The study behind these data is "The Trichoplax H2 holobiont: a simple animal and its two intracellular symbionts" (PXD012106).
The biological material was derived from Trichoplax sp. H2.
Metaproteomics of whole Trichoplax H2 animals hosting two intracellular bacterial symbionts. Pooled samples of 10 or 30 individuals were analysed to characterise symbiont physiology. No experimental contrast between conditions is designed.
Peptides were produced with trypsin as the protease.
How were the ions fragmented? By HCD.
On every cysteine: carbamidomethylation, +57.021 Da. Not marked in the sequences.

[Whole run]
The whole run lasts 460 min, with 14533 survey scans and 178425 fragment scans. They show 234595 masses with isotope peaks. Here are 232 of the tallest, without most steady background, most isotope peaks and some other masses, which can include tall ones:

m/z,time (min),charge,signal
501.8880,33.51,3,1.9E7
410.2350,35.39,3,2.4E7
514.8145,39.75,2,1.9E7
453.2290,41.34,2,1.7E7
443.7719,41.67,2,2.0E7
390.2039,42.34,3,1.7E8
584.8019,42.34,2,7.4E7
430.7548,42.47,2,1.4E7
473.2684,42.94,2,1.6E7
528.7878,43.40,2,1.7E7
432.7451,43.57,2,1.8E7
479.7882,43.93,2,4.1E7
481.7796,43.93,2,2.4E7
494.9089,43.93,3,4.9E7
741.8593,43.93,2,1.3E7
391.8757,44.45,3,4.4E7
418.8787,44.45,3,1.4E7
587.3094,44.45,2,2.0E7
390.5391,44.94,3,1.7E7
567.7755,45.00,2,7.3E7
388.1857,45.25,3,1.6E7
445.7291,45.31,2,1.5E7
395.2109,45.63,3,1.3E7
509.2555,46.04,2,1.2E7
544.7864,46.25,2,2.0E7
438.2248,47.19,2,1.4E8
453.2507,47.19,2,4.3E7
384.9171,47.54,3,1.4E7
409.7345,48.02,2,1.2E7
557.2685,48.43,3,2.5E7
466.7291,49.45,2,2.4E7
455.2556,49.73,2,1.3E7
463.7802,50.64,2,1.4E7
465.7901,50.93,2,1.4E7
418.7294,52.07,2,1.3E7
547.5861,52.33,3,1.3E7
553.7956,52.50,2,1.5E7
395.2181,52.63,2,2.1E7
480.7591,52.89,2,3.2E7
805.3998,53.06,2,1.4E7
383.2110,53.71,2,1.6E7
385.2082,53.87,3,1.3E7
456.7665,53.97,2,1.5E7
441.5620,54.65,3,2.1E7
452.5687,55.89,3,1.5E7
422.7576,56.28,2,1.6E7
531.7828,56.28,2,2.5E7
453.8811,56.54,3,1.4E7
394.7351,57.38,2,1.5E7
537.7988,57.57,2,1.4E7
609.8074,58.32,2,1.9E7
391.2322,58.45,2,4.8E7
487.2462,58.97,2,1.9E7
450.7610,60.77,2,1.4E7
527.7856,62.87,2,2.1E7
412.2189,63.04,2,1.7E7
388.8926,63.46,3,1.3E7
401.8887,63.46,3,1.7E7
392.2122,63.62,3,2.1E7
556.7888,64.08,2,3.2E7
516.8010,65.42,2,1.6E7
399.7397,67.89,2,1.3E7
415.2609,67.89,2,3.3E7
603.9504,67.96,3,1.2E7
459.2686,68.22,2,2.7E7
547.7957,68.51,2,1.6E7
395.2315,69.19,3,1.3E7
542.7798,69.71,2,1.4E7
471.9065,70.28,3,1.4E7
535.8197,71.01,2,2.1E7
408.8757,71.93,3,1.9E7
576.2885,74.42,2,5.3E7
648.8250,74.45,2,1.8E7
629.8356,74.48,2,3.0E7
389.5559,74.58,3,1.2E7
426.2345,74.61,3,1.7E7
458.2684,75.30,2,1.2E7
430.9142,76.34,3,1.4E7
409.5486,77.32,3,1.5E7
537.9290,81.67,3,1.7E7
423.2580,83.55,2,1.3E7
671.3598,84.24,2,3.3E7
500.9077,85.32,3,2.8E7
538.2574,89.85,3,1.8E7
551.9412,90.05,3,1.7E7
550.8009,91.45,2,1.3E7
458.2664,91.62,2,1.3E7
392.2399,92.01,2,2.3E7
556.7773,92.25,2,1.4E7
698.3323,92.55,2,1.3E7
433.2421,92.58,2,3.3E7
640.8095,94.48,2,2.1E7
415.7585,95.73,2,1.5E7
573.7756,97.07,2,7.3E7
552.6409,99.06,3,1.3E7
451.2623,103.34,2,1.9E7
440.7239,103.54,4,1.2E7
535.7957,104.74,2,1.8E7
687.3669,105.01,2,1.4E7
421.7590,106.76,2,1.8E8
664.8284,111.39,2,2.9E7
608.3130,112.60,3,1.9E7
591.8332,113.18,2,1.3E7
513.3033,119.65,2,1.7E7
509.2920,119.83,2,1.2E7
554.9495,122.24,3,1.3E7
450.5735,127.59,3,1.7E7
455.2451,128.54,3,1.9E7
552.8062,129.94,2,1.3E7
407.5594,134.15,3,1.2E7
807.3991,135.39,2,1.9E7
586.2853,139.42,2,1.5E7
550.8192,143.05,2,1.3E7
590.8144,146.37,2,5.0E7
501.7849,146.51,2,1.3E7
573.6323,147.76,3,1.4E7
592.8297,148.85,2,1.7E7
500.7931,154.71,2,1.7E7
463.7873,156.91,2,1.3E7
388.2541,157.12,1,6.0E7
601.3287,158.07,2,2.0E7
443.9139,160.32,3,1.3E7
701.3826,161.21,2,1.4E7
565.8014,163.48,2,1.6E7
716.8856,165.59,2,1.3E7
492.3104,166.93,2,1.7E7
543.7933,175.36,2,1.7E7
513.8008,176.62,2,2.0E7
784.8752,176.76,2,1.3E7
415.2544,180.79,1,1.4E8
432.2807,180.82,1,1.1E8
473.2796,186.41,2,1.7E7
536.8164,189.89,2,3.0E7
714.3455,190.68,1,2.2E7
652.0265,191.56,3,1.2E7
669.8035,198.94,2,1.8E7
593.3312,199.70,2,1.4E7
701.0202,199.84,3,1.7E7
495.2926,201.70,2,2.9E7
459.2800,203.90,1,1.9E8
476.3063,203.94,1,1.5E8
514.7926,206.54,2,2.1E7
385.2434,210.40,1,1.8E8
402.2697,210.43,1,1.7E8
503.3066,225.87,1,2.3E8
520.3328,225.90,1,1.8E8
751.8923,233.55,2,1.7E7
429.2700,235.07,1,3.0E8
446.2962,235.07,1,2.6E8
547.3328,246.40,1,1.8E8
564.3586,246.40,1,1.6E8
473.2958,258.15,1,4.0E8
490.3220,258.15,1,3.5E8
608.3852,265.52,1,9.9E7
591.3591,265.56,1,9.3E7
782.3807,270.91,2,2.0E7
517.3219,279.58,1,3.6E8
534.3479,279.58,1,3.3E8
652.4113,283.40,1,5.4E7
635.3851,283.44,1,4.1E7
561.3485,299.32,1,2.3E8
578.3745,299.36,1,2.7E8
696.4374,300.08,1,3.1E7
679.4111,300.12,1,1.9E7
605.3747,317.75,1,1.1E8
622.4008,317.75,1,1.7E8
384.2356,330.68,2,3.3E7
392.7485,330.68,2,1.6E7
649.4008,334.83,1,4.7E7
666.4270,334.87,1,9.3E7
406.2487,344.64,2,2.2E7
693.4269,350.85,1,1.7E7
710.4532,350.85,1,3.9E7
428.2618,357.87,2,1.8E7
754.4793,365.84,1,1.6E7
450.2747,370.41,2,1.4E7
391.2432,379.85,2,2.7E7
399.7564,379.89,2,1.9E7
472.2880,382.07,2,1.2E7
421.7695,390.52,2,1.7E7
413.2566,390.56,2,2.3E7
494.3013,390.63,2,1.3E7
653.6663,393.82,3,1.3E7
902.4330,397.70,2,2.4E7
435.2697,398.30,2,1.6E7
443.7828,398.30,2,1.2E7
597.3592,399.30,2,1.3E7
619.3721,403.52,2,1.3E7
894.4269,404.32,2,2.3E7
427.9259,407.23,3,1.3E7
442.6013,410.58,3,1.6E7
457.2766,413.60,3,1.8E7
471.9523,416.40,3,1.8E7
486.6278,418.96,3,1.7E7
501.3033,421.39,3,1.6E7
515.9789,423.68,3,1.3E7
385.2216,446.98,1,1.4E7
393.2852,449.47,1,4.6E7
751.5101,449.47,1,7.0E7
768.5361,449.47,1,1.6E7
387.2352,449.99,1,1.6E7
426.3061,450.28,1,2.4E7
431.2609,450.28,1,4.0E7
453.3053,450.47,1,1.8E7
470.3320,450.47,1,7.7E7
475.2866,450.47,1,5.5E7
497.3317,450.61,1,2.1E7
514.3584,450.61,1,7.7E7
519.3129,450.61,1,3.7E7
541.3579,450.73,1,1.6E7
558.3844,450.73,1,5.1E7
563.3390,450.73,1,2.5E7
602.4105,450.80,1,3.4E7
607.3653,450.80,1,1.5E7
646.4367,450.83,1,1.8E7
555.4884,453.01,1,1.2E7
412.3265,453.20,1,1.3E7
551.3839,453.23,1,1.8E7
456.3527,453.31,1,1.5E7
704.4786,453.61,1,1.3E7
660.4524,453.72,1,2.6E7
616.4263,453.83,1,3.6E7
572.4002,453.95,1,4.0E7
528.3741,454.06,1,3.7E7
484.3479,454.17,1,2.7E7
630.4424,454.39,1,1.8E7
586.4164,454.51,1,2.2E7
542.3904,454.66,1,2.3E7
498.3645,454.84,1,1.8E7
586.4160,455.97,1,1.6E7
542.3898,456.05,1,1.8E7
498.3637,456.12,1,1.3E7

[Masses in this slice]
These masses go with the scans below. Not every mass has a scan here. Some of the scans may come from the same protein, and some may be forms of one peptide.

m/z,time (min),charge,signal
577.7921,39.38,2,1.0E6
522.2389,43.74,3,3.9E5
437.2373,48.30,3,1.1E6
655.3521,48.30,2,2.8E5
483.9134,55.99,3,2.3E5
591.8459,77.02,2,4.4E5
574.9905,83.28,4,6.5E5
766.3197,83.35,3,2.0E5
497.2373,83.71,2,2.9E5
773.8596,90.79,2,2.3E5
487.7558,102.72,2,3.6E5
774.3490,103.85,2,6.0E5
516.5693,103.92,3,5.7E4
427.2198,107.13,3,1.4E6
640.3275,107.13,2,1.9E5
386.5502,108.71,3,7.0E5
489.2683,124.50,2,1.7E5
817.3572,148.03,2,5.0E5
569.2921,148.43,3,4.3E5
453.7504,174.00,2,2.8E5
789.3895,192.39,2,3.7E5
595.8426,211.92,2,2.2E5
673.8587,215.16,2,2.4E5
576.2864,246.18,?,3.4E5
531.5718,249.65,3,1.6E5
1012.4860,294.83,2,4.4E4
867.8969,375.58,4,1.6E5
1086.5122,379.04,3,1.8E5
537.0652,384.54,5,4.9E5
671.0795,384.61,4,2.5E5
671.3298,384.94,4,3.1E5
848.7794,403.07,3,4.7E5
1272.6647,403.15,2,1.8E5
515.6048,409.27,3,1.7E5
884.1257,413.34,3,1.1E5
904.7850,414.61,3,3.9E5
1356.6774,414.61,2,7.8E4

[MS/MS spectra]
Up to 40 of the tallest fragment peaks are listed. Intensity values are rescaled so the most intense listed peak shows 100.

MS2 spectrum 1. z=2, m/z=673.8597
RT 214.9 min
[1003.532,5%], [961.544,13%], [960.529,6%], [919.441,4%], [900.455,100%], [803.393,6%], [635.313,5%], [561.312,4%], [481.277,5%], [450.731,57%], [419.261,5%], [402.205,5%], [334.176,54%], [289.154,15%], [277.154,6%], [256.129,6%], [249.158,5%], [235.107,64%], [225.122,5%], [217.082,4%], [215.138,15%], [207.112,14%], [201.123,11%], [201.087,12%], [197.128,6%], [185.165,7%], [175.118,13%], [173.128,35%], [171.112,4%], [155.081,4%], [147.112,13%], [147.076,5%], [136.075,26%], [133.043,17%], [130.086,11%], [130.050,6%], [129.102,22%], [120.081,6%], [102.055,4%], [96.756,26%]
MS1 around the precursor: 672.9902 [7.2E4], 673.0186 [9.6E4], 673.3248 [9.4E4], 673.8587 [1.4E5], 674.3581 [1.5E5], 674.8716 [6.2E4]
Sequence: YAVIPPAPEFSR
Estimated probability: 0.99
Annotation:
mz,ion
102.06,immonium E
120.08,immonium F
136.08,immonium Y
171.11,int(AV)
175.12,y(1)
207.11,a(2)
235.11,b(2)
334.18,b(3)
402.21,y(7)(2+)
450.73,y(8)(2+)
635.31,y(5)
900.46,y(8)

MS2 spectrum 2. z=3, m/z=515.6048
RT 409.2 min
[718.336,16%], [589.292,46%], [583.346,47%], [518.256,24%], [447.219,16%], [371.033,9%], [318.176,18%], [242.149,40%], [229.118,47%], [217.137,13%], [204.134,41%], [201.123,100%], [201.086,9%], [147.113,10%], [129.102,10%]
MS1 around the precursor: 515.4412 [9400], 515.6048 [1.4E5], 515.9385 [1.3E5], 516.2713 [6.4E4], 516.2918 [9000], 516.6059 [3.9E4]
Sequence: DLLQLMIEAAENGK
Estimated probability: 0.99
Annotation:
mz,ion
129.10,y(1)-H2O
147.11,y(1)
201.09,int(EA)
201.12,a(2)
204.13,y(2)
229.12,b(2)
242.15,int(LQ)
318.18,y(3)
447.22,y(4)
518.26,y(5)
583.35,b(5)
589.29,y(6)
718.34,y(7)

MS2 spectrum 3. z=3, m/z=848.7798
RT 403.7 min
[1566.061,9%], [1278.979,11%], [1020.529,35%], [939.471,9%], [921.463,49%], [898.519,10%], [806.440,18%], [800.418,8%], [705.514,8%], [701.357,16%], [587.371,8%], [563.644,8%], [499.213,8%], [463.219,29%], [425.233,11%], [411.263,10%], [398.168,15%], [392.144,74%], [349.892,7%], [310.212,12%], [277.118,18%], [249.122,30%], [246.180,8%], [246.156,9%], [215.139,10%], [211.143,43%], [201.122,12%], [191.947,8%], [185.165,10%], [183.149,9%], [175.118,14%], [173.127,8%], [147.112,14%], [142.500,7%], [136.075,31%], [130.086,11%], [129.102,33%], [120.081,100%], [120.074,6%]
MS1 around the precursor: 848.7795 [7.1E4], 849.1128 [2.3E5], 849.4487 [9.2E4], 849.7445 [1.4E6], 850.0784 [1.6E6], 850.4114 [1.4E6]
Sequence: FEDVPLVTPNADLLVDGLNFEVK
Estimated probability: 0.90
Annotation:
mz,ion
120.08,immonium F
129.10,y(1)-H2O
130.09,y(1)-NH3
147.11,y(1)
173.13,int(VT-CO)
183.15,int(PL-CO)
201.12,int(VT)
211.14,int(PL)
246.18,y(2)
249.12,a(2)
277.12,b(2)
310.21,int(VPL)
392.14,b(3)
398.17,int(PNAD)
800.42,b(7)
806.44,y(7)
921.46,y(8)
1020.53,y(9)

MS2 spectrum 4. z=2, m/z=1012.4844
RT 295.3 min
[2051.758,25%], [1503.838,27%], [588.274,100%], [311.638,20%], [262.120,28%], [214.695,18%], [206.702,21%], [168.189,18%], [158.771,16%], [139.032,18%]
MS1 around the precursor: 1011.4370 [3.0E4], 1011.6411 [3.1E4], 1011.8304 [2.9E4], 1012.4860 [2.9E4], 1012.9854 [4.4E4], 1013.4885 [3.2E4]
Sequence: FNIDSALYDANIVPSDNR
Estimated probability: 0.60
Not ruled out: something else (confidence 0.40)
Annotation:
mz,ion
262.12,b(2)
588.27,y(5)

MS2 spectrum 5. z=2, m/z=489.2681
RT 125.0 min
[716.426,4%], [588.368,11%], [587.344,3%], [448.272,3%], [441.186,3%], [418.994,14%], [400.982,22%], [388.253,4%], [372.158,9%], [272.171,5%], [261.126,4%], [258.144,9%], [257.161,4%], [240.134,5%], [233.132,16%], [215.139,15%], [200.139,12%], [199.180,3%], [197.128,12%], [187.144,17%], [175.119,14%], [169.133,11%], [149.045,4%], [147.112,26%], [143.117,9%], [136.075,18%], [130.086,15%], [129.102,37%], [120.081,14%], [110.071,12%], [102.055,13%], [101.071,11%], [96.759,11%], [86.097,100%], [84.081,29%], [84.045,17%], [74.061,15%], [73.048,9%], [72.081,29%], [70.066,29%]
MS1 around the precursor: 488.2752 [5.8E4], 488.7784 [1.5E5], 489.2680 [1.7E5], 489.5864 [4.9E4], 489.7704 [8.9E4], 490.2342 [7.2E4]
Sequence: not identified

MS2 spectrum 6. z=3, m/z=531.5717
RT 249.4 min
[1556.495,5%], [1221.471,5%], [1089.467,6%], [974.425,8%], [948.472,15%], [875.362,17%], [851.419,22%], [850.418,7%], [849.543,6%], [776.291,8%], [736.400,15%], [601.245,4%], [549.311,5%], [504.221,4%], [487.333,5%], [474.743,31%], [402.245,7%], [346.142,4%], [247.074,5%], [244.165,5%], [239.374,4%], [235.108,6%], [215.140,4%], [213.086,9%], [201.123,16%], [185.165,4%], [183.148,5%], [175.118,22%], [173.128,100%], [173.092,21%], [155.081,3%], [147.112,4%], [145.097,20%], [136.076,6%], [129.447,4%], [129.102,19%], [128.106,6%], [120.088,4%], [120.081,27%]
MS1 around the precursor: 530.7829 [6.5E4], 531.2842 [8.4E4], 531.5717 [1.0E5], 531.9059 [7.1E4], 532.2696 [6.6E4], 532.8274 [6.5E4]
Sequence: none found

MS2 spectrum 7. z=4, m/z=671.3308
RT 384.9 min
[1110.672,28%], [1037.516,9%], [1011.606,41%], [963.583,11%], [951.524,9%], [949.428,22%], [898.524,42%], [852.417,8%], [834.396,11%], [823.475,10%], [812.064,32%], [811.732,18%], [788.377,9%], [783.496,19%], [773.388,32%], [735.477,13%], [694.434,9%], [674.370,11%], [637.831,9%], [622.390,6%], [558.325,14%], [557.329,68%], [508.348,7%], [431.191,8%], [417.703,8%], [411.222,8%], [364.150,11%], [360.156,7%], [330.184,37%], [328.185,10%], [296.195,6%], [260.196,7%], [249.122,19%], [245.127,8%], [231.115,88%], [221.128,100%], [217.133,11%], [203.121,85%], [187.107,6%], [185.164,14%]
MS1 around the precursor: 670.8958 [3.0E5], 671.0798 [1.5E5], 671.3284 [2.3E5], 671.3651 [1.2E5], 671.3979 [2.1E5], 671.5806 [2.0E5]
Sequence: TFDPFADALKGEDEGHQEGVIHIR isolated at M+1
Estimated probability: 0.90
Annotation:
mz,ion
221.13,a(2)
231.12,b(2)-H2O
249.12,b(2)
360.16,int(FDP)
364.15,b(3)
431.19,int(DPFA)
637.83,y(11)(2+)
694.43,y(6)
773.39,y(21)(3+)
788.38,y(14)(2+)
811.73,y(22)(3+)
812.06,y(22)(3+) 13C
823.48,y(7)
852.42,y(15)(2+)
951.52,y(8)
1037.52,y(19)(2+)

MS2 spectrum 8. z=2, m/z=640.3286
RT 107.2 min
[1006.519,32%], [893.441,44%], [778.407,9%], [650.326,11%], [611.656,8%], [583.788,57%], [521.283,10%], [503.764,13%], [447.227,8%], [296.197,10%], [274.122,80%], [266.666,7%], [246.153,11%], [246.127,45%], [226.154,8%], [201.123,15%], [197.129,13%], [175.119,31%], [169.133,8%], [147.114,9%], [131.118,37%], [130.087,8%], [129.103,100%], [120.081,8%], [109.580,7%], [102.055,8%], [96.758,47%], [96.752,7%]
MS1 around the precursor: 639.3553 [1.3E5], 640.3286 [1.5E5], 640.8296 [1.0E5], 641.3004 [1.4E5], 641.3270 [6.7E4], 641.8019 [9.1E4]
Sequence: ICIDKEFQAR
Estimated probability: 0.99
Annotation:
mz,ion
102.06,immonium E
120.08,immonium F
175.12,y(1)
246.13,a(2)
246.15,y(2)
274.12,b(2)
447.23,y(7)(2+)
503.76,y(8)(2+)
521.28,y(4)
583.79,y(9)(2+)
650.33,y(5)
778.41,y(6)
893.44,y(7)
1006.52,y(8)

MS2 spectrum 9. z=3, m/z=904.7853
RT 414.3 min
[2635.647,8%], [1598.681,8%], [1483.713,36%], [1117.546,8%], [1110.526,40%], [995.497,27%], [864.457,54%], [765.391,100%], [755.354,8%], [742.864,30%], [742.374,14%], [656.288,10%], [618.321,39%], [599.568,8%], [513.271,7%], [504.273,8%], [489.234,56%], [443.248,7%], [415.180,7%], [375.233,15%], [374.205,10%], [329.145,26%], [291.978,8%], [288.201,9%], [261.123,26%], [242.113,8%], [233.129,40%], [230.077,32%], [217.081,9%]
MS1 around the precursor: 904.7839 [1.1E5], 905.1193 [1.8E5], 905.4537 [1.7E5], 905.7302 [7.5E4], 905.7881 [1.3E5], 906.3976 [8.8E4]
Sequence: GTTPTSEIISELPYLDMVFNESLR
Estimated probability: 0.90
Annotation:
mz,ion
217.08,int(SE)
233.13,int(PY-CO)
242.11,b(3)-H2O
261.12,int(PY)
288.20,y(2)
374.21,int(LPY)
375.23,y(3)
415.18,int(PTSE)
443.25,int(SEII)
489.23,int(PYLD)
504.27,y(4)
618.32,y(5)
656.29,b(7)-H2O
742.37,y(12)(2+)
765.39,y(6)
864.46,y(7)
995.50,y(8)
1110.53,y(9)
1483.71,y(12)

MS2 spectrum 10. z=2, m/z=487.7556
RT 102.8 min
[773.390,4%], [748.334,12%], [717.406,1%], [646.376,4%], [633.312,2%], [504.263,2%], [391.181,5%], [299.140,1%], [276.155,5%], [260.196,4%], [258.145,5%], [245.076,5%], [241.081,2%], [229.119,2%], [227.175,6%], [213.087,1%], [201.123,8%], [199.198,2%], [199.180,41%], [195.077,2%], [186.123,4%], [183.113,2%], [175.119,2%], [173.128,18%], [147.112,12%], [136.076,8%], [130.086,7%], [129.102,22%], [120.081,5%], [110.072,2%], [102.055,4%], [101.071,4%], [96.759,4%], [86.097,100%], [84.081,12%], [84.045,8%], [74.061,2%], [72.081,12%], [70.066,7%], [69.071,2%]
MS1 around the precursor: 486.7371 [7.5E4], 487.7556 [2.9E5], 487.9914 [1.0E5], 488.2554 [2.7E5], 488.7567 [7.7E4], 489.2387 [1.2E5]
Sequence: LIDEIDEK
Estimated probability: 0.80
Not ruled out: LLDEIDEK (confidence 0.15)
Mass alone cannot separate the I and L versions.
Annotation (best match):
mz,ion
84.05,immonium E-H2O
84.08,immonium K-NH3
86.10,immonium L/I
102.06,immonium E
129.10,y(1)-H2O
130.09,y(1)-NH3
147.11,y(1)
199.18,a(2)
201.12,int(ID-CO)
227.18,b(2)
229.12,int(ID)
245.08,int(DE)
258.15,y(2)-H2O
276.16,y(2)
391.18,y(3)
504.26,y(4)
633.31,y(5)
748.33,y(6)

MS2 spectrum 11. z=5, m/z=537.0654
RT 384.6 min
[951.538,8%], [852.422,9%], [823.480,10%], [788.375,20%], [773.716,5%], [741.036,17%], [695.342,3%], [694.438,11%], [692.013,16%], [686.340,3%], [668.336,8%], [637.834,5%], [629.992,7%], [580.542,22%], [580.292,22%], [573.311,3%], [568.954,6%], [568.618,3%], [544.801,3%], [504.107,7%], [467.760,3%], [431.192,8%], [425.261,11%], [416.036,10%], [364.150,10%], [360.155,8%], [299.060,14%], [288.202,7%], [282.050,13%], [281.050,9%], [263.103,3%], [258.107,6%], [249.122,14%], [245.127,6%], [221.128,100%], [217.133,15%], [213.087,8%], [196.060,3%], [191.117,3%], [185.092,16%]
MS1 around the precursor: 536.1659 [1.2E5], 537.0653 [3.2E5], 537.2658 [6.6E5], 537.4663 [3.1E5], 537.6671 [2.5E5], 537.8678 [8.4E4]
Sequence: TFDPFADALKGEDEGHQEGVIHIR
Estimated probability: 0.99
Annotation:
mz,ion
185.09,int(DP-CO)
213.09,int(DP)
217.13,int(PF-CO)
221.13,a(2)
245.13,int(PF)
249.12,b(2)
258.11,int(QE)
263.10,int(FD)
288.20,y(2)
360.16,int(FDP)
364.15,b(3)
425.26,y(3)
431.19,int(DPFA)
467.76,y(8)-NH3(2+)
544.80,y(9)(2+)
568.62,y(15)(3+)
573.31,y(10)(2+)
629.99,y(17)(3+)
637.83,y(11)(2+)
668.34,y(18)(3+)
686.34,y(12)-H2O(2+)
692.01,y(19)(3+)
694.44,y(6)
695.34,y(12)(2+)
741.04,y(20)(3+)
788.38,y(14)(2+)
823.48,y(7)
852.42,y(15)(2+)
951.54,y(8)

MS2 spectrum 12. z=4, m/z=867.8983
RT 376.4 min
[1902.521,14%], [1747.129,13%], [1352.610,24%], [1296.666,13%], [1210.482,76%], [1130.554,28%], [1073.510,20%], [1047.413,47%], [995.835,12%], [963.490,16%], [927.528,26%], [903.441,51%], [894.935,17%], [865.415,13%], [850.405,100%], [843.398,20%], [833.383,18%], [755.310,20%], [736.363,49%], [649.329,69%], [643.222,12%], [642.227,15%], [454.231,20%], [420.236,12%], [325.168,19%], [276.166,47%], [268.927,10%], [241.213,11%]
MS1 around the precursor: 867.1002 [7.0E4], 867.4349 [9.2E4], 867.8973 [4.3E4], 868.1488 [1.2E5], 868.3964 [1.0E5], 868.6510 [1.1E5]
Sequence: NTCEHIYEYPELNPDLKEEMINSPFETR
Estimated probability: 0.90
Annotation:
mz,ion
276.17,y(2)
325.17,y(5)(2+)
454.23,int(PELN)
642.23,b(5)
649.33,y(5)
736.36,y(6)
755.31,b(6)
833.38,y(7)-NH3
850.41,y(7)
894.94,y(15)-NH3(2+)
903.44,y(15)(2+)
963.49,y(8)
1047.41,b(8)
1210.48,b(9)
1352.61,y(11)

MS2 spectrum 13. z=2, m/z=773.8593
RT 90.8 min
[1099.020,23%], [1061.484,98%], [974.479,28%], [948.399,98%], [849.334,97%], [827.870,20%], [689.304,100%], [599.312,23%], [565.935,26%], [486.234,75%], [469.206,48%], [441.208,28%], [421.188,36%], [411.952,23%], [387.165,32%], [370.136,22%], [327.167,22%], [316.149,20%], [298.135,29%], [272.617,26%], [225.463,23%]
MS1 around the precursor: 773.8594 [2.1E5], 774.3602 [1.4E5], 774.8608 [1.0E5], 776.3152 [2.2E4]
Sequence: SGQNVLVCGPNGCGK
Estimated probability: 0.90
Annotation:
mz,ion
370.14,b(4)-NH3
387.17,b(4)
421.19,y(4)
469.21,b(5)-NH3
486.23,b(5)
599.31,b(6)
689.30,y(7)
849.33,y(8)
948.40,y(9)
1061.48,y(10)

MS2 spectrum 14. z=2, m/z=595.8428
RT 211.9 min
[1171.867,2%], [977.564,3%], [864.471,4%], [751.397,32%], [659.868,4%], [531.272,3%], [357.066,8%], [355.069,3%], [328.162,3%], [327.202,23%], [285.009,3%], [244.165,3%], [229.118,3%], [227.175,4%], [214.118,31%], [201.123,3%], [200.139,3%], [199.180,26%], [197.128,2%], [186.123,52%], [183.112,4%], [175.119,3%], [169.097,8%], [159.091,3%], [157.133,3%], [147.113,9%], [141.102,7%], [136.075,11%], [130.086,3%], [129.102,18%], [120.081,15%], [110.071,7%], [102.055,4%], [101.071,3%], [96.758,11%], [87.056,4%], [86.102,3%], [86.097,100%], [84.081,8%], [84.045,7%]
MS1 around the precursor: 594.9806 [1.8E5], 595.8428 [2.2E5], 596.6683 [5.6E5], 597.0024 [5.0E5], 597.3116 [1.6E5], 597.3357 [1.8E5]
Sequence: NVLIPTFSATK
Estimated probability: 0.90
Annotation:
mz,ion
84.08,immonium K-NH3
86.10,immonium L/I
87.06,a(1)
120.08,immonium F
129.10,y(1)-H2O
130.09,y(1)-NH3
147.11,y(1)
186.12,a(2)
199.18,int(LI-CO)
214.12,b(2)
227.18,int(LI)
327.20,b(3)
751.40,y(7)
977.56,y(9)

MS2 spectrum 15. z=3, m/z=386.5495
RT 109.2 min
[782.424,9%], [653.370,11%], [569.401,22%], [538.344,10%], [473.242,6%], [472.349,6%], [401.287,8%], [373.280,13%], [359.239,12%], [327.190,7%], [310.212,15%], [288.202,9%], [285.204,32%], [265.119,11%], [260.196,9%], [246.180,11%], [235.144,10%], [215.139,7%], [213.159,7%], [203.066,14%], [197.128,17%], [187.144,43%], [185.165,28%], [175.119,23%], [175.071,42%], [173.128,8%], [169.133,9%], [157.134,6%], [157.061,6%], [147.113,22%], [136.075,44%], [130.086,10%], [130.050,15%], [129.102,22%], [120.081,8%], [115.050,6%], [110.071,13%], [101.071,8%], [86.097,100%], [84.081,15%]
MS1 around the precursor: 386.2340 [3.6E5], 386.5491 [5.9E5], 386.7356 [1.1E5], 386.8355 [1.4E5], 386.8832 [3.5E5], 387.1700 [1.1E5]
Sequence: IVYEDHIIR
Estimated probability: 0.99
Annotation:
mz,ion
86.10,immonium L/I
110.07,immonium H
136.08,immonium Y
175.12,y(1)
185.17,a(2)
213.16,b(2)
288.20,y(2)
327.19,y(5)(2+)
401.29,y(3)
473.24,y(7)(2+)
538.34,y(4)
653.37,y(5)
782.42,y(6)

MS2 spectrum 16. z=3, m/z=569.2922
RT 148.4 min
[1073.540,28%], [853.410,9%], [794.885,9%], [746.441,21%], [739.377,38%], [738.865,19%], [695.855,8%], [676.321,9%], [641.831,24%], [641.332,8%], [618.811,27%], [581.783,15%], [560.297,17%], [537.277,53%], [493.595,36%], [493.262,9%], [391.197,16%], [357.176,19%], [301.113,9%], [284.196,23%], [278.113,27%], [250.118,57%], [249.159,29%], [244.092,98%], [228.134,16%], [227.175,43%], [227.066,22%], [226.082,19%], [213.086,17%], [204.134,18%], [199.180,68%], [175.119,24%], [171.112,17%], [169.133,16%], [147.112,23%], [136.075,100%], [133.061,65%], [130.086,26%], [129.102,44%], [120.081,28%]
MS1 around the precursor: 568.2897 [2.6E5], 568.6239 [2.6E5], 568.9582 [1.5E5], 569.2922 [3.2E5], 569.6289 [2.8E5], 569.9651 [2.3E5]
Sequence: DQIIYPDTLEDQKK
Estimated probability: 0.90
Annotation:
mz,ion
129.10,y(1)-H2O
130.09,y(1)-NH3
136.08,immonium Y
147.11,y(1)
226.08,b(2)-H2O
227.07,b(2)-NH3
244.09,b(2)
357.18,b(3)
537.28,y(9)(2+)
618.81,y(10)(2+)
1073.54,y(9)

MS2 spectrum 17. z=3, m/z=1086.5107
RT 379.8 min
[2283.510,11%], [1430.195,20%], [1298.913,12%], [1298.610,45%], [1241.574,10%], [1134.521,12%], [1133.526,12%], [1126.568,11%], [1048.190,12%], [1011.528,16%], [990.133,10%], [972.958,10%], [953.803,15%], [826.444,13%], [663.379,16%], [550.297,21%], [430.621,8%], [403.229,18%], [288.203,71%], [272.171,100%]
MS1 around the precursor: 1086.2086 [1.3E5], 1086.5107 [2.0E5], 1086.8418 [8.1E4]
Sequence: QAIGQQYNTEPIVDCLQGDN[Deamidated]GQYLFDIR isolated at M+1
Estimated probability: 0.90
Annotation:
mz,ion
288.20,y(2)
403.23,y(3)
550.30,y(4)
663.38,y(5)
826.44,y(6)
1011.53,y(8)
1126.57,y(9)
1133.53,b(10)
1134.52,b(10) 13C
1241.57,y(10)
1298.61,y(11)

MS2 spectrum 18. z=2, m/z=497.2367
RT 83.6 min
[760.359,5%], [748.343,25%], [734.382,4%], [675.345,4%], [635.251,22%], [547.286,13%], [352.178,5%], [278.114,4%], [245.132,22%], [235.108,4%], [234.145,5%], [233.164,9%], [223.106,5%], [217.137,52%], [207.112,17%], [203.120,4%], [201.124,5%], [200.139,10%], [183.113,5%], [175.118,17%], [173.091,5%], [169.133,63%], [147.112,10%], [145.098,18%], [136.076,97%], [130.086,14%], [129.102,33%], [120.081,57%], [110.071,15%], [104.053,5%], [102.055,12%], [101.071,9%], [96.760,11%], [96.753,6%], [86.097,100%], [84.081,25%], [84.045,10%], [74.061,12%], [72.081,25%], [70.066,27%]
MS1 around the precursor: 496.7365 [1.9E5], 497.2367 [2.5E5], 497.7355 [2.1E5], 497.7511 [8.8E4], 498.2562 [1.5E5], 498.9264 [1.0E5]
Sequence: no confident match

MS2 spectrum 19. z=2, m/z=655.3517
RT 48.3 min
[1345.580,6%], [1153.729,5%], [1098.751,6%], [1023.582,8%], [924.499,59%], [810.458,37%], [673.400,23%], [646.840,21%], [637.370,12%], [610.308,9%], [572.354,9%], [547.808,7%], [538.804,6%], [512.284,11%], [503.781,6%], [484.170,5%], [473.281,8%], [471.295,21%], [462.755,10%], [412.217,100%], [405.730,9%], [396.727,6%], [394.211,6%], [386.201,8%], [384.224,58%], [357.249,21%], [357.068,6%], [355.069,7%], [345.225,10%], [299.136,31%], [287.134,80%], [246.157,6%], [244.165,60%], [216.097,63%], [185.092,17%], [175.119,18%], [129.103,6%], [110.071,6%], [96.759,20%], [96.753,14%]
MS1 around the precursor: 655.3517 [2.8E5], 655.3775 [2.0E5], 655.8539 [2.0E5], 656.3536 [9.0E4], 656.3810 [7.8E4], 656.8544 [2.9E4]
Sequence: TNAVNHTVQVAR
Estimated probability: 0.99
Annotation:
mz,ion
110.07,immonium H
175.12,y(1)
216.10,b(2)
246.16,y(2)
287.13,b(3)
345.23,y(3)
386.20,b(4)
396.73,y(7)-H2O(2+)
405.73,y(7)(2+)
462.76,y(8)(2+)
473.28,y(4)
503.78,y(9)-NH3(2+)
512.28,y(9)(2+)
538.80,y(10)-H2O(2+)
547.81,y(10)(2+)
572.35,y(5)
646.84,precursor-NH3(2+)
673.40,y(6)
810.46,y(7)
924.50,y(8)
1023.58,y(9)

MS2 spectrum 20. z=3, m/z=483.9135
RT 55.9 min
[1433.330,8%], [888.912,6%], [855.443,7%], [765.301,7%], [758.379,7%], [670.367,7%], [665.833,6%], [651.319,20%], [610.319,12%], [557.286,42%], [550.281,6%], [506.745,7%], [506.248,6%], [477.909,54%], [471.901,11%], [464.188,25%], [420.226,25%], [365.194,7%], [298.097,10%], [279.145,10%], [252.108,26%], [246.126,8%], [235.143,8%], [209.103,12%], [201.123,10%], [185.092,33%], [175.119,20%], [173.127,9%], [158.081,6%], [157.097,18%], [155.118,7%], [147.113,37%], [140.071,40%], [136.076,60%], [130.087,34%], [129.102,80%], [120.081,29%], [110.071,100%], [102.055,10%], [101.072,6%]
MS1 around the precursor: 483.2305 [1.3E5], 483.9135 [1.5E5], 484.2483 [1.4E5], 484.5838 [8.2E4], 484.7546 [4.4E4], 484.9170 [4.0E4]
Sequence: ETGGHLGQIHCIK
Estimated probability: 0.99
Annotation:
mz,ion
101.07,immonium Q
102.06,a(1)
110.07,immonium H
129.10,y(1)-H2O
130.09,y(1)-NH3
147.11,y(1)
252.11,int(GGH)
279.15,y(4)(2+)
298.10,int(HC)
365.19,int(GGHL)
420.23,y(3)
464.19,b(5)-H2O
477.91,precursor-H2O(3+)
506.75,b(10)-H2O(2+)
557.29,y(4)
610.32,y(11)(2+)
670.37,y(5)
855.44,y(7)

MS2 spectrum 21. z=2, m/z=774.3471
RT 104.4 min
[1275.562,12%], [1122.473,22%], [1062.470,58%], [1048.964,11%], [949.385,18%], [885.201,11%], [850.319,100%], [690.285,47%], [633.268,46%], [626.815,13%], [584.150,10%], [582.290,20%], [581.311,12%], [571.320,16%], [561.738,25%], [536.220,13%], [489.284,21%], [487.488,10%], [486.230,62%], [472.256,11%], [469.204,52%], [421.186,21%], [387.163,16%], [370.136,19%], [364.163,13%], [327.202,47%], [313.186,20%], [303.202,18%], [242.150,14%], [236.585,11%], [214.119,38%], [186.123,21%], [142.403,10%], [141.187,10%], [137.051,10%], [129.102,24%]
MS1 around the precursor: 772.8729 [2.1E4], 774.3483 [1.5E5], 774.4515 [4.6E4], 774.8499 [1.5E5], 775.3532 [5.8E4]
Against scan 13, the neutral mass is about 0.98 Da heavier. The peaks in common include scan 13's b(4), b(5) and y(4). Shifted by that mass: that scan's y(7) to 690.29, y(8) to 850.32, y(9) to 949.39, y(10) to 1062.47.
Sequence: SGQNVLVCGPN[Deamidated]GCGK
Estimated probability: 0.98
Annotation:
mz,ion
129.10,y(1)-H2O
186.12,y(2)-H2O
214.12,int(NV)
327.20,int(NVL)
364.16,y(3)
370.14,b(4)-NH3
387.16,b(4)
421.19,y(4)
469.20,b(5)-NH3
472.26,int(VLVC)
486.23,b(5)
536.22,y(5)
581.31,b(6)-H2O
582.29,b(6)-NH3
633.27,y(6)
690.29,y(7)
850.32,y(8)
949.39,y(9)
1062.47,y(10)
1275.56,y(12)

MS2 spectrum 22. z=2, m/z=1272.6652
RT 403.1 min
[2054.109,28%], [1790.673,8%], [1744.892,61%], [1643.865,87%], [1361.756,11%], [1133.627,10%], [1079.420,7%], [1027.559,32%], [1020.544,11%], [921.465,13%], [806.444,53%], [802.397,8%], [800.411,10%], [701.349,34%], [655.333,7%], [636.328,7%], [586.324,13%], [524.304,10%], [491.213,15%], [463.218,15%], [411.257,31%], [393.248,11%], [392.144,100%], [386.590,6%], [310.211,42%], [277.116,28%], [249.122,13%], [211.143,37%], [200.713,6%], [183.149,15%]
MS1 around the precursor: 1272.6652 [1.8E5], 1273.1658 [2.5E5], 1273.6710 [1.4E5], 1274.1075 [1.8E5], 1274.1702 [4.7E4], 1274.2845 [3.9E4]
Same neutral mass as scan 3, at another charge. The peaks in common include that scan's b(2), b(3), b(7), y(7), y(8) and y(9).
Sequence: FEDVPLVTPNADLLVDGLNFEVK
Estimated probability: 0.99
Annotation:
mz,ion
183.15,int(PL-CO)
211.14,int(PL)
249.12,a(2)
277.12,b(2)
310.21,int(VPL)
392.14,b(3)
411.26,int(PLVT)
463.22,a(4)
491.21,b(4)
636.33,y(5)
701.35,b(6)
800.41,b(7)
806.44,y(7)
921.47,y(8)
1020.54,y(9)
1027.56,y(19)(2+)
1133.63,y(10)
1361.76,y(12)
1643.87,y(15)
1744.89,y(16)
2054.11,y(19)

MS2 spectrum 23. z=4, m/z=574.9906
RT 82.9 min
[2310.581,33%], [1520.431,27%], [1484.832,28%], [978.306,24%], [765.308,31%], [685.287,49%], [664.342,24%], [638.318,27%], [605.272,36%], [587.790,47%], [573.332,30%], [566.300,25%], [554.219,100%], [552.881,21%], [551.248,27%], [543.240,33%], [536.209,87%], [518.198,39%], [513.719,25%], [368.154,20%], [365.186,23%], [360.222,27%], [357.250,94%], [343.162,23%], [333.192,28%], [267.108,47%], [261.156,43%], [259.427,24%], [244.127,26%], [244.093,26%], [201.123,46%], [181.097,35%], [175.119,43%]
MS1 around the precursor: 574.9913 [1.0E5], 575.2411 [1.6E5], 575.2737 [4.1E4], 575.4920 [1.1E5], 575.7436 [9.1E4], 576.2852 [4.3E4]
Sequence: EHTEGPNYCNDDDKFDVNK
Estimated probability: 0.90
Annotation:
mz,ion
244.13,y(2)-NH3
261.16,y(2)
267.11,b(2)
360.22,y(3)
368.15,b(3)
536.21,b(5)-H2O
554.22,b(5)
605.27,y(10)(2+)
685.29,y(11)(2+)
765.31,b(7)

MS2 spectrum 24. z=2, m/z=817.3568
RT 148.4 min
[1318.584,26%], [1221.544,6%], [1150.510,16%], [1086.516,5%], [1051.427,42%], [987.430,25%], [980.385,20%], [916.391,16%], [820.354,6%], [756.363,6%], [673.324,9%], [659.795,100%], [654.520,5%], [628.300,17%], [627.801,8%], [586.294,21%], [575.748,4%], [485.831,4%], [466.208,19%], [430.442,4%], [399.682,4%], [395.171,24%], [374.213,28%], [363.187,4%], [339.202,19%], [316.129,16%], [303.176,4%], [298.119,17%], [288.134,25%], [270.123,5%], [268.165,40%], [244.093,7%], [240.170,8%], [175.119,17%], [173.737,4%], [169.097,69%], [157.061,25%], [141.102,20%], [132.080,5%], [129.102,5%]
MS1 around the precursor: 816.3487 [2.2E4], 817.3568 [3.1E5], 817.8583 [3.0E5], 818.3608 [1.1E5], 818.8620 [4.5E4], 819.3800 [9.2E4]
Sequence: EWPAVACM[Oxidation]SPDAQR
Estimated probability: 0.99
Annotation:
mz,ion
141.10,int(PA-CO)
169.10,int(PA)
175.12,y(1)
268.17,int(PAV)
288.13,a(2)
298.12,b(2)-H2O
303.18,y(2)
316.13,b(2)
339.20,int(PAVA)
374.21,y(3)
395.17,b(3)-H2O
466.21,b(4)-H2O
575.75,y(10)(2+)
586.29,y(5)
627.80,y(12)-CH4SO(2+)
659.80,y(12)(2+)
673.32,y(6)
756.36,y(7)-CH4SO
820.35,y(7)
916.39,y(8)-CH4SO
980.39,y(8)
987.43,y(9)-CH4SO
1051.43,y(9)
1221.54,y(11)
1318.58,y(12)

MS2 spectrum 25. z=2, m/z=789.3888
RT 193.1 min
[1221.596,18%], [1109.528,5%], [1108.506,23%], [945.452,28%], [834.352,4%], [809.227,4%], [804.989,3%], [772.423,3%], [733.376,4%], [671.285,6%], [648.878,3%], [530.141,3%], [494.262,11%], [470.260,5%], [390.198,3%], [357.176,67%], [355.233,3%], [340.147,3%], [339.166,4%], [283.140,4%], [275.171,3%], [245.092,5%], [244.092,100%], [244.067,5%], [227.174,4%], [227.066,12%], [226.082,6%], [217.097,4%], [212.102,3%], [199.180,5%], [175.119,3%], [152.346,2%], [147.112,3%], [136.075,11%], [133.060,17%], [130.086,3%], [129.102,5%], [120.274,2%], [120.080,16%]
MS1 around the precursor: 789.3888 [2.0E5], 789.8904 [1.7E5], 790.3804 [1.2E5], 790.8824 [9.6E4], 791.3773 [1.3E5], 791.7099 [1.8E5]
Against scan 16, the neutral mass is about 128.09 Da lighter. Recurring here: scan 16's b(2), b(3) and y(1). Moved by the same mass: that scan's y(9) to 945.45 (y(8) here).
Sequence: DQIIYPDTLEDQK
Estimated probability: 0.99
Annotation:
mz,ion
129.10,y(1)-H2O
130.09,y(1)-NH3
136.08,immonium Y
147.11,y(1)
199.18,int(II-CO)
226.08,b(2)-H2O
227.07,b(2)-NH3
227.17,int(II)
244.09,b(2)
275.17,y(2)
339.17,b(3)-H2O
340.15,b(3)-NH3
355.23,int(QII)
357.18,b(3)
390.20,y(3)
470.26,b(4)
671.29,int(PDTLED)
733.38,y(6)
945.45,y(8)
1108.51,y(9)
1221.60,y(10)

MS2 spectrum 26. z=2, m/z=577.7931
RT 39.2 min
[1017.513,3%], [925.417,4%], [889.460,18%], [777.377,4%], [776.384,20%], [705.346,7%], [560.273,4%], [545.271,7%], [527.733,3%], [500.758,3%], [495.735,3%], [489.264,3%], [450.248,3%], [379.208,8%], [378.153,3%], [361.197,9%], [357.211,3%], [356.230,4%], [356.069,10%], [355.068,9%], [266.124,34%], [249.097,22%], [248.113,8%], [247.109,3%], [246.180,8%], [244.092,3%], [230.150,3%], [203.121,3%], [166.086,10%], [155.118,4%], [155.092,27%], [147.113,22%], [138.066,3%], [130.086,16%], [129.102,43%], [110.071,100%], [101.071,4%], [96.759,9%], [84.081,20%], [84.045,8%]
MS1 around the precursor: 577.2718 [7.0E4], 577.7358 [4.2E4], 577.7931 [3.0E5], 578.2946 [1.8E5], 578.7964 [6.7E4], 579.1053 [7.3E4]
Sequence: HQIASEDQVK
Estimated probability: 0.99
Annotation:
mz,ion
84.05,immonium E-H2O
84.08,immonium K-NH3
101.07,immonium Q
110.07,immonium H
129.10,y(1)-H2O
130.09,y(1)-NH3
147.11,y(1)
244.09,int(DQ)
246.18,y(2)
248.11,b(2)-H2O
249.10,b(2)-NH3
266.12,b(2)
356.23,y(3)-H2O
357.21,y(3)-NH3
361.20,b(3)-H2O
379.21,b(3)
450.25,b(4)
489.26,y(4)
495.74,b(9)-H2O(2+)
500.76,y(9)-NH3(2+)
705.35,y(6)
776.38,y(7)
889.46,y(8)
1017.51,y(9)

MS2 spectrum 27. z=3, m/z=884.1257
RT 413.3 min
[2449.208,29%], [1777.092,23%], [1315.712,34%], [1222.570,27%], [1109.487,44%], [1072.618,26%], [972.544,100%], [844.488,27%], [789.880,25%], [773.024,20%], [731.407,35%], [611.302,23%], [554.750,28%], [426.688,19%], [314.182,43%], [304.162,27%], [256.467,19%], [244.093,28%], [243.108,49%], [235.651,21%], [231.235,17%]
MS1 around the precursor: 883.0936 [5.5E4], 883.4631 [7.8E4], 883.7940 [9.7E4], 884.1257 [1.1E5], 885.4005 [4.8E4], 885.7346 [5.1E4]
Sequence: KGFTDDMLAELLNEVQLTNLVER isolated at M+2
Estimated probability: 0.85
Not ruled out: KGFTDDMLAELLN[Deamidated]EVQLTNLVER isolated at M+1 (confidence 0.05)
A deamidated peptide is hard to tell from a heavier isotope of the unmodified one.
Annotation (best match):
mz,ion
304.16,y(2)
554.75,b(10)(2+)
611.30,b(11)(2+)
731.41,y(6)
844.49,y(7)
972.54,y(8)

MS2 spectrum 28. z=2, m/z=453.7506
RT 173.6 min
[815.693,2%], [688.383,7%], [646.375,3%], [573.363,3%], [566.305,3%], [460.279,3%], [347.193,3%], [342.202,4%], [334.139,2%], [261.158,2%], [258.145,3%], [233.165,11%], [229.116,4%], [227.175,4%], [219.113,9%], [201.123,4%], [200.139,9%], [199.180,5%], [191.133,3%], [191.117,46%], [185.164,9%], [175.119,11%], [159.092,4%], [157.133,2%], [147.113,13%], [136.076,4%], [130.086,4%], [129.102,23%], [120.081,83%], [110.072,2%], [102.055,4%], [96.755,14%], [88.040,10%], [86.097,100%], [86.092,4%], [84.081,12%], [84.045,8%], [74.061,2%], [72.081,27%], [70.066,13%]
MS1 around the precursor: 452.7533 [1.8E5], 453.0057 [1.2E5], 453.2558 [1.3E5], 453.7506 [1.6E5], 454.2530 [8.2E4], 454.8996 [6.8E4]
Sequence: AFDLLAEK
Estimated probability: 0.99
Annotation:
mz,ion
84.05,immonium E-H2O
84.08,immonium K-NH3
86.10,immonium L/I
88.04,immonium D
102.06,immonium E
120.08,immonium F
129.10,y(1)-H2O
130.09,y(1)-NH3
147.11,y(1)
191.12,a(2)
199.18,int(LL-CO)
201.12,int(DL-CO)
219.11,b(2)
227.18,int(LL)
229.12,int(DL)
258.15,y(2)-H2O
334.14,b(3)
342.20,int(DLL)
347.19,y(3)
460.28,y(4)
573.36,y(5)
688.38,y(6)

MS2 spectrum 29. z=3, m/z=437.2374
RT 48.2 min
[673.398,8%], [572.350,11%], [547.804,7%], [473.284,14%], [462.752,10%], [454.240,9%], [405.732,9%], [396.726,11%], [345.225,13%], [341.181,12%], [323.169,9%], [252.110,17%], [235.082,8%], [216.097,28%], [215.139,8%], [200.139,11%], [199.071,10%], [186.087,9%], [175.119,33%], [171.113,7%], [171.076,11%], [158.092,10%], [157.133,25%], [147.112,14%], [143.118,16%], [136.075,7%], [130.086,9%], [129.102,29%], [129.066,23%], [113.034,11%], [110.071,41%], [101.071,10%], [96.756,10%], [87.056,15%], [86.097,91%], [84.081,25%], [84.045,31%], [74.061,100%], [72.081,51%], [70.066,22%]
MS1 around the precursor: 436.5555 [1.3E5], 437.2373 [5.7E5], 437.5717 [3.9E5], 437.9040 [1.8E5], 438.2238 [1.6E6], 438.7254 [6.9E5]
The same neutral mass as scan 19, at another charge and at about the same time. Recurring here: scan 19's y(1), y(3), y(4), y(5), y(6), y(7)(2+), y(8)(2+) and y(10)(2+).
Sequence: TNAVNHTVQVAR
Estimated probability: 0.99
Annotation:
mz,ion
72.08,immonium V
74.06,a(1)
84.05,immonium Q-NH3
87.06,immonium N
101.07,immonium Q
110.07,immonium H
143.12,int(AV-CO)
158.09,y(1)-NH3
171.11,int(AV)
175.12,y(1)
186.09,int(NA)
199.07,b(2)-NH3
216.10,b(2)
252.11,int(NH)
345.23,y(3)
396.73,y(7)-H2O(2+)
405.73,y(7)(2+)
454.24,y(8)-NH3(2+)
462.75,y(8)(2+)
473.28,y(4)
547.80,y(10)(2+)
572.35,y(5)
673.40,y(6)

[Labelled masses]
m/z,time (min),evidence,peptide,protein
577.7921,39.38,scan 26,HQIASEDQVK,Eukaryotic translation initiation factor eIF1 (B3RRG3)
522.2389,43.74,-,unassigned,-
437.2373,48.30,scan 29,TNAVNHTVQVAR,Cytochrome P450 (B3RRV3)
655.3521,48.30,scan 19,TNAVNHTVQVAR,Cytochrome P450 (B3RRV3)
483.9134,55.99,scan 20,ETGGHLGQIHCIK,Cytochrome P450 (B3RRV3)
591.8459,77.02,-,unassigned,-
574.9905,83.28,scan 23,EHTEGPNYCNDDDKFDVNK,Uncharacterized protein (B3RK89)
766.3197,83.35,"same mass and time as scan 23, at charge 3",EHTEGPNYCNDDDKFDVNK,Uncharacterized protein (B3RK89)
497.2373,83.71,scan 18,unassigned,-
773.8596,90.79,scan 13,SGQNVLVCGPNGCGK,ABC transporter domain-containing protein (B3RQH0)
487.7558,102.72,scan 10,LIDEIDEK (I or L uncertain),Cytochrome P450 (B3RRV3)
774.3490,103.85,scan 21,SGQNVLVCGPN[Deamidated]GCGK,ABC transporter domain-containing protein (B3RQH0)
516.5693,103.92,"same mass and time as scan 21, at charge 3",SGQNVLVCGPN[Deamidated]GCGK,ABC transporter domain-containing protein (B3RQH0)
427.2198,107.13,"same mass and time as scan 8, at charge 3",ICIDKEFQAR,Uncharacterized protein (B3RK89)
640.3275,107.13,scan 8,ICIDKEFQAR,Uncharacterized protein (B3RK89)
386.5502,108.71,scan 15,IVYEDHIIR,ABC transporter domain-containing protein (B3RQH0)
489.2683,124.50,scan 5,unassigned,-
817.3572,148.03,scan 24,EWPAVACM[Oxidation]SPDAQR,Uncharacterized protein (B3RK89)
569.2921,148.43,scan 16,DQIIYPDTLEDQKK,ABC transporter domain-containing protein (B3RQH0)
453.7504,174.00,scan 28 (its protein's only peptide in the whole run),AFDLLAEK,BTB domain-containing protein (B3RY70) (rests on one peptide)
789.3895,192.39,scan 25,DQIIYPDTLEDQK,ABC transporter domain-containing protein (B3RQH0)
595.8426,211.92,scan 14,NVLIPTFSATK,Cytochrome P450 (B3RRV3)
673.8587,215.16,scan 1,YAVIPPAPEFSR,Cytochrome P450 (B3RRV3)
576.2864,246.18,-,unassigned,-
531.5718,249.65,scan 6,unassigned,-
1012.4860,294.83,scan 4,FNIDSALYDANIVPSDNR (uncertain),"Uncharacterized protein (B3RK89), if the peptide is right"
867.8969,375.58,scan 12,NTCEHIYEYPELNPDLKEEMINSPFETR,GMP phosphodiesterase delta subunit domain-containing protein (B3S1X7)
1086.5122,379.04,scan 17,QAIGQQYNTEPIVDCLQGDN[Deamidated]GQYLFDIR isolated at M+1,Uncharacterized protein (B3RK89)
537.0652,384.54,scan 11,TFDPFADALKGEDEGHQEGVIHIR,Eukaryotic translation initiation factor eIF1 (B3RRG3)
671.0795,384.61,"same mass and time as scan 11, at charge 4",TFDPFADALKGEDEGHQEGVIHIR,Eukaryotic translation initiation factor eIF1 (B3RRG3)
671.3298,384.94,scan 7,TFDPFADALKGEDEGHQEGVIHIR isolated at M+1,Eukaryotic translation initiation factor eIF1 (B3RRG3)
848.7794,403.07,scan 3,FEDVPLVTPNADLLVDGLNFEVK,ABC transporter domain-containing protein (B3RQH0)
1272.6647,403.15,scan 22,FEDVPLVTPNADLLVDGLNFEVK,ABC transporter domain-containing protein (B3RQH0)
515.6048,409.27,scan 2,DLLQLMIEAAENGK,Cytochrome P450 (B3RRV3)
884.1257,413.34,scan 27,KGFTDDMLAELLNEVQLTNLVER isolated at M+2,ABC transporter domain-containing protein (B3RQH0)
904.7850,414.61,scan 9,GTTPTSEIISELPYLDMVFNESLR,a variant or close relative of Cytochrome P450 (B3RRV3)
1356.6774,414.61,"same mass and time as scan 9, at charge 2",GTTPTSEIISELPYLDMVFNESLR,a variant or close relative of Cytochrome P450 (B3RRV3)

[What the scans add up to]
- Scans 1, 2, 9, 10, 14, 19, 20 and 29: 7 peptides of Cytochrome P450 (TRIADDRAFT_54379, B3RRV3, Trichoplax adhaerens) or of its close relatives.
- Scans 3, 13, 15, 16, 21, 22, 25 and 27: 6 peptides of ABC transporter domain-containing protein (TRIADDRAFT_54985, B3RQH0, Trichoplax adhaerens). These scans cover residues 371-417 and 459-495 of its 608 residues.
- Scans 7, 11 and 26: 2 peptides of Eukaryotic translation initiation factor eIF1 (TRIADDRAFT_63244, B3RRG3, Trichoplax adhaerens). These scans cover residues 10-33 and 99-108 of its 112 residues.
- Scans 8, 17, 23 and 24: 4 peptides of Uncharacterized protein (TRIADDRAFT_63589, B3RK89, Trichoplax adhaerens). These scans cover residues 47-60, 82-100 and 185-222 of its 255 residues. Scan 4 may belong here too.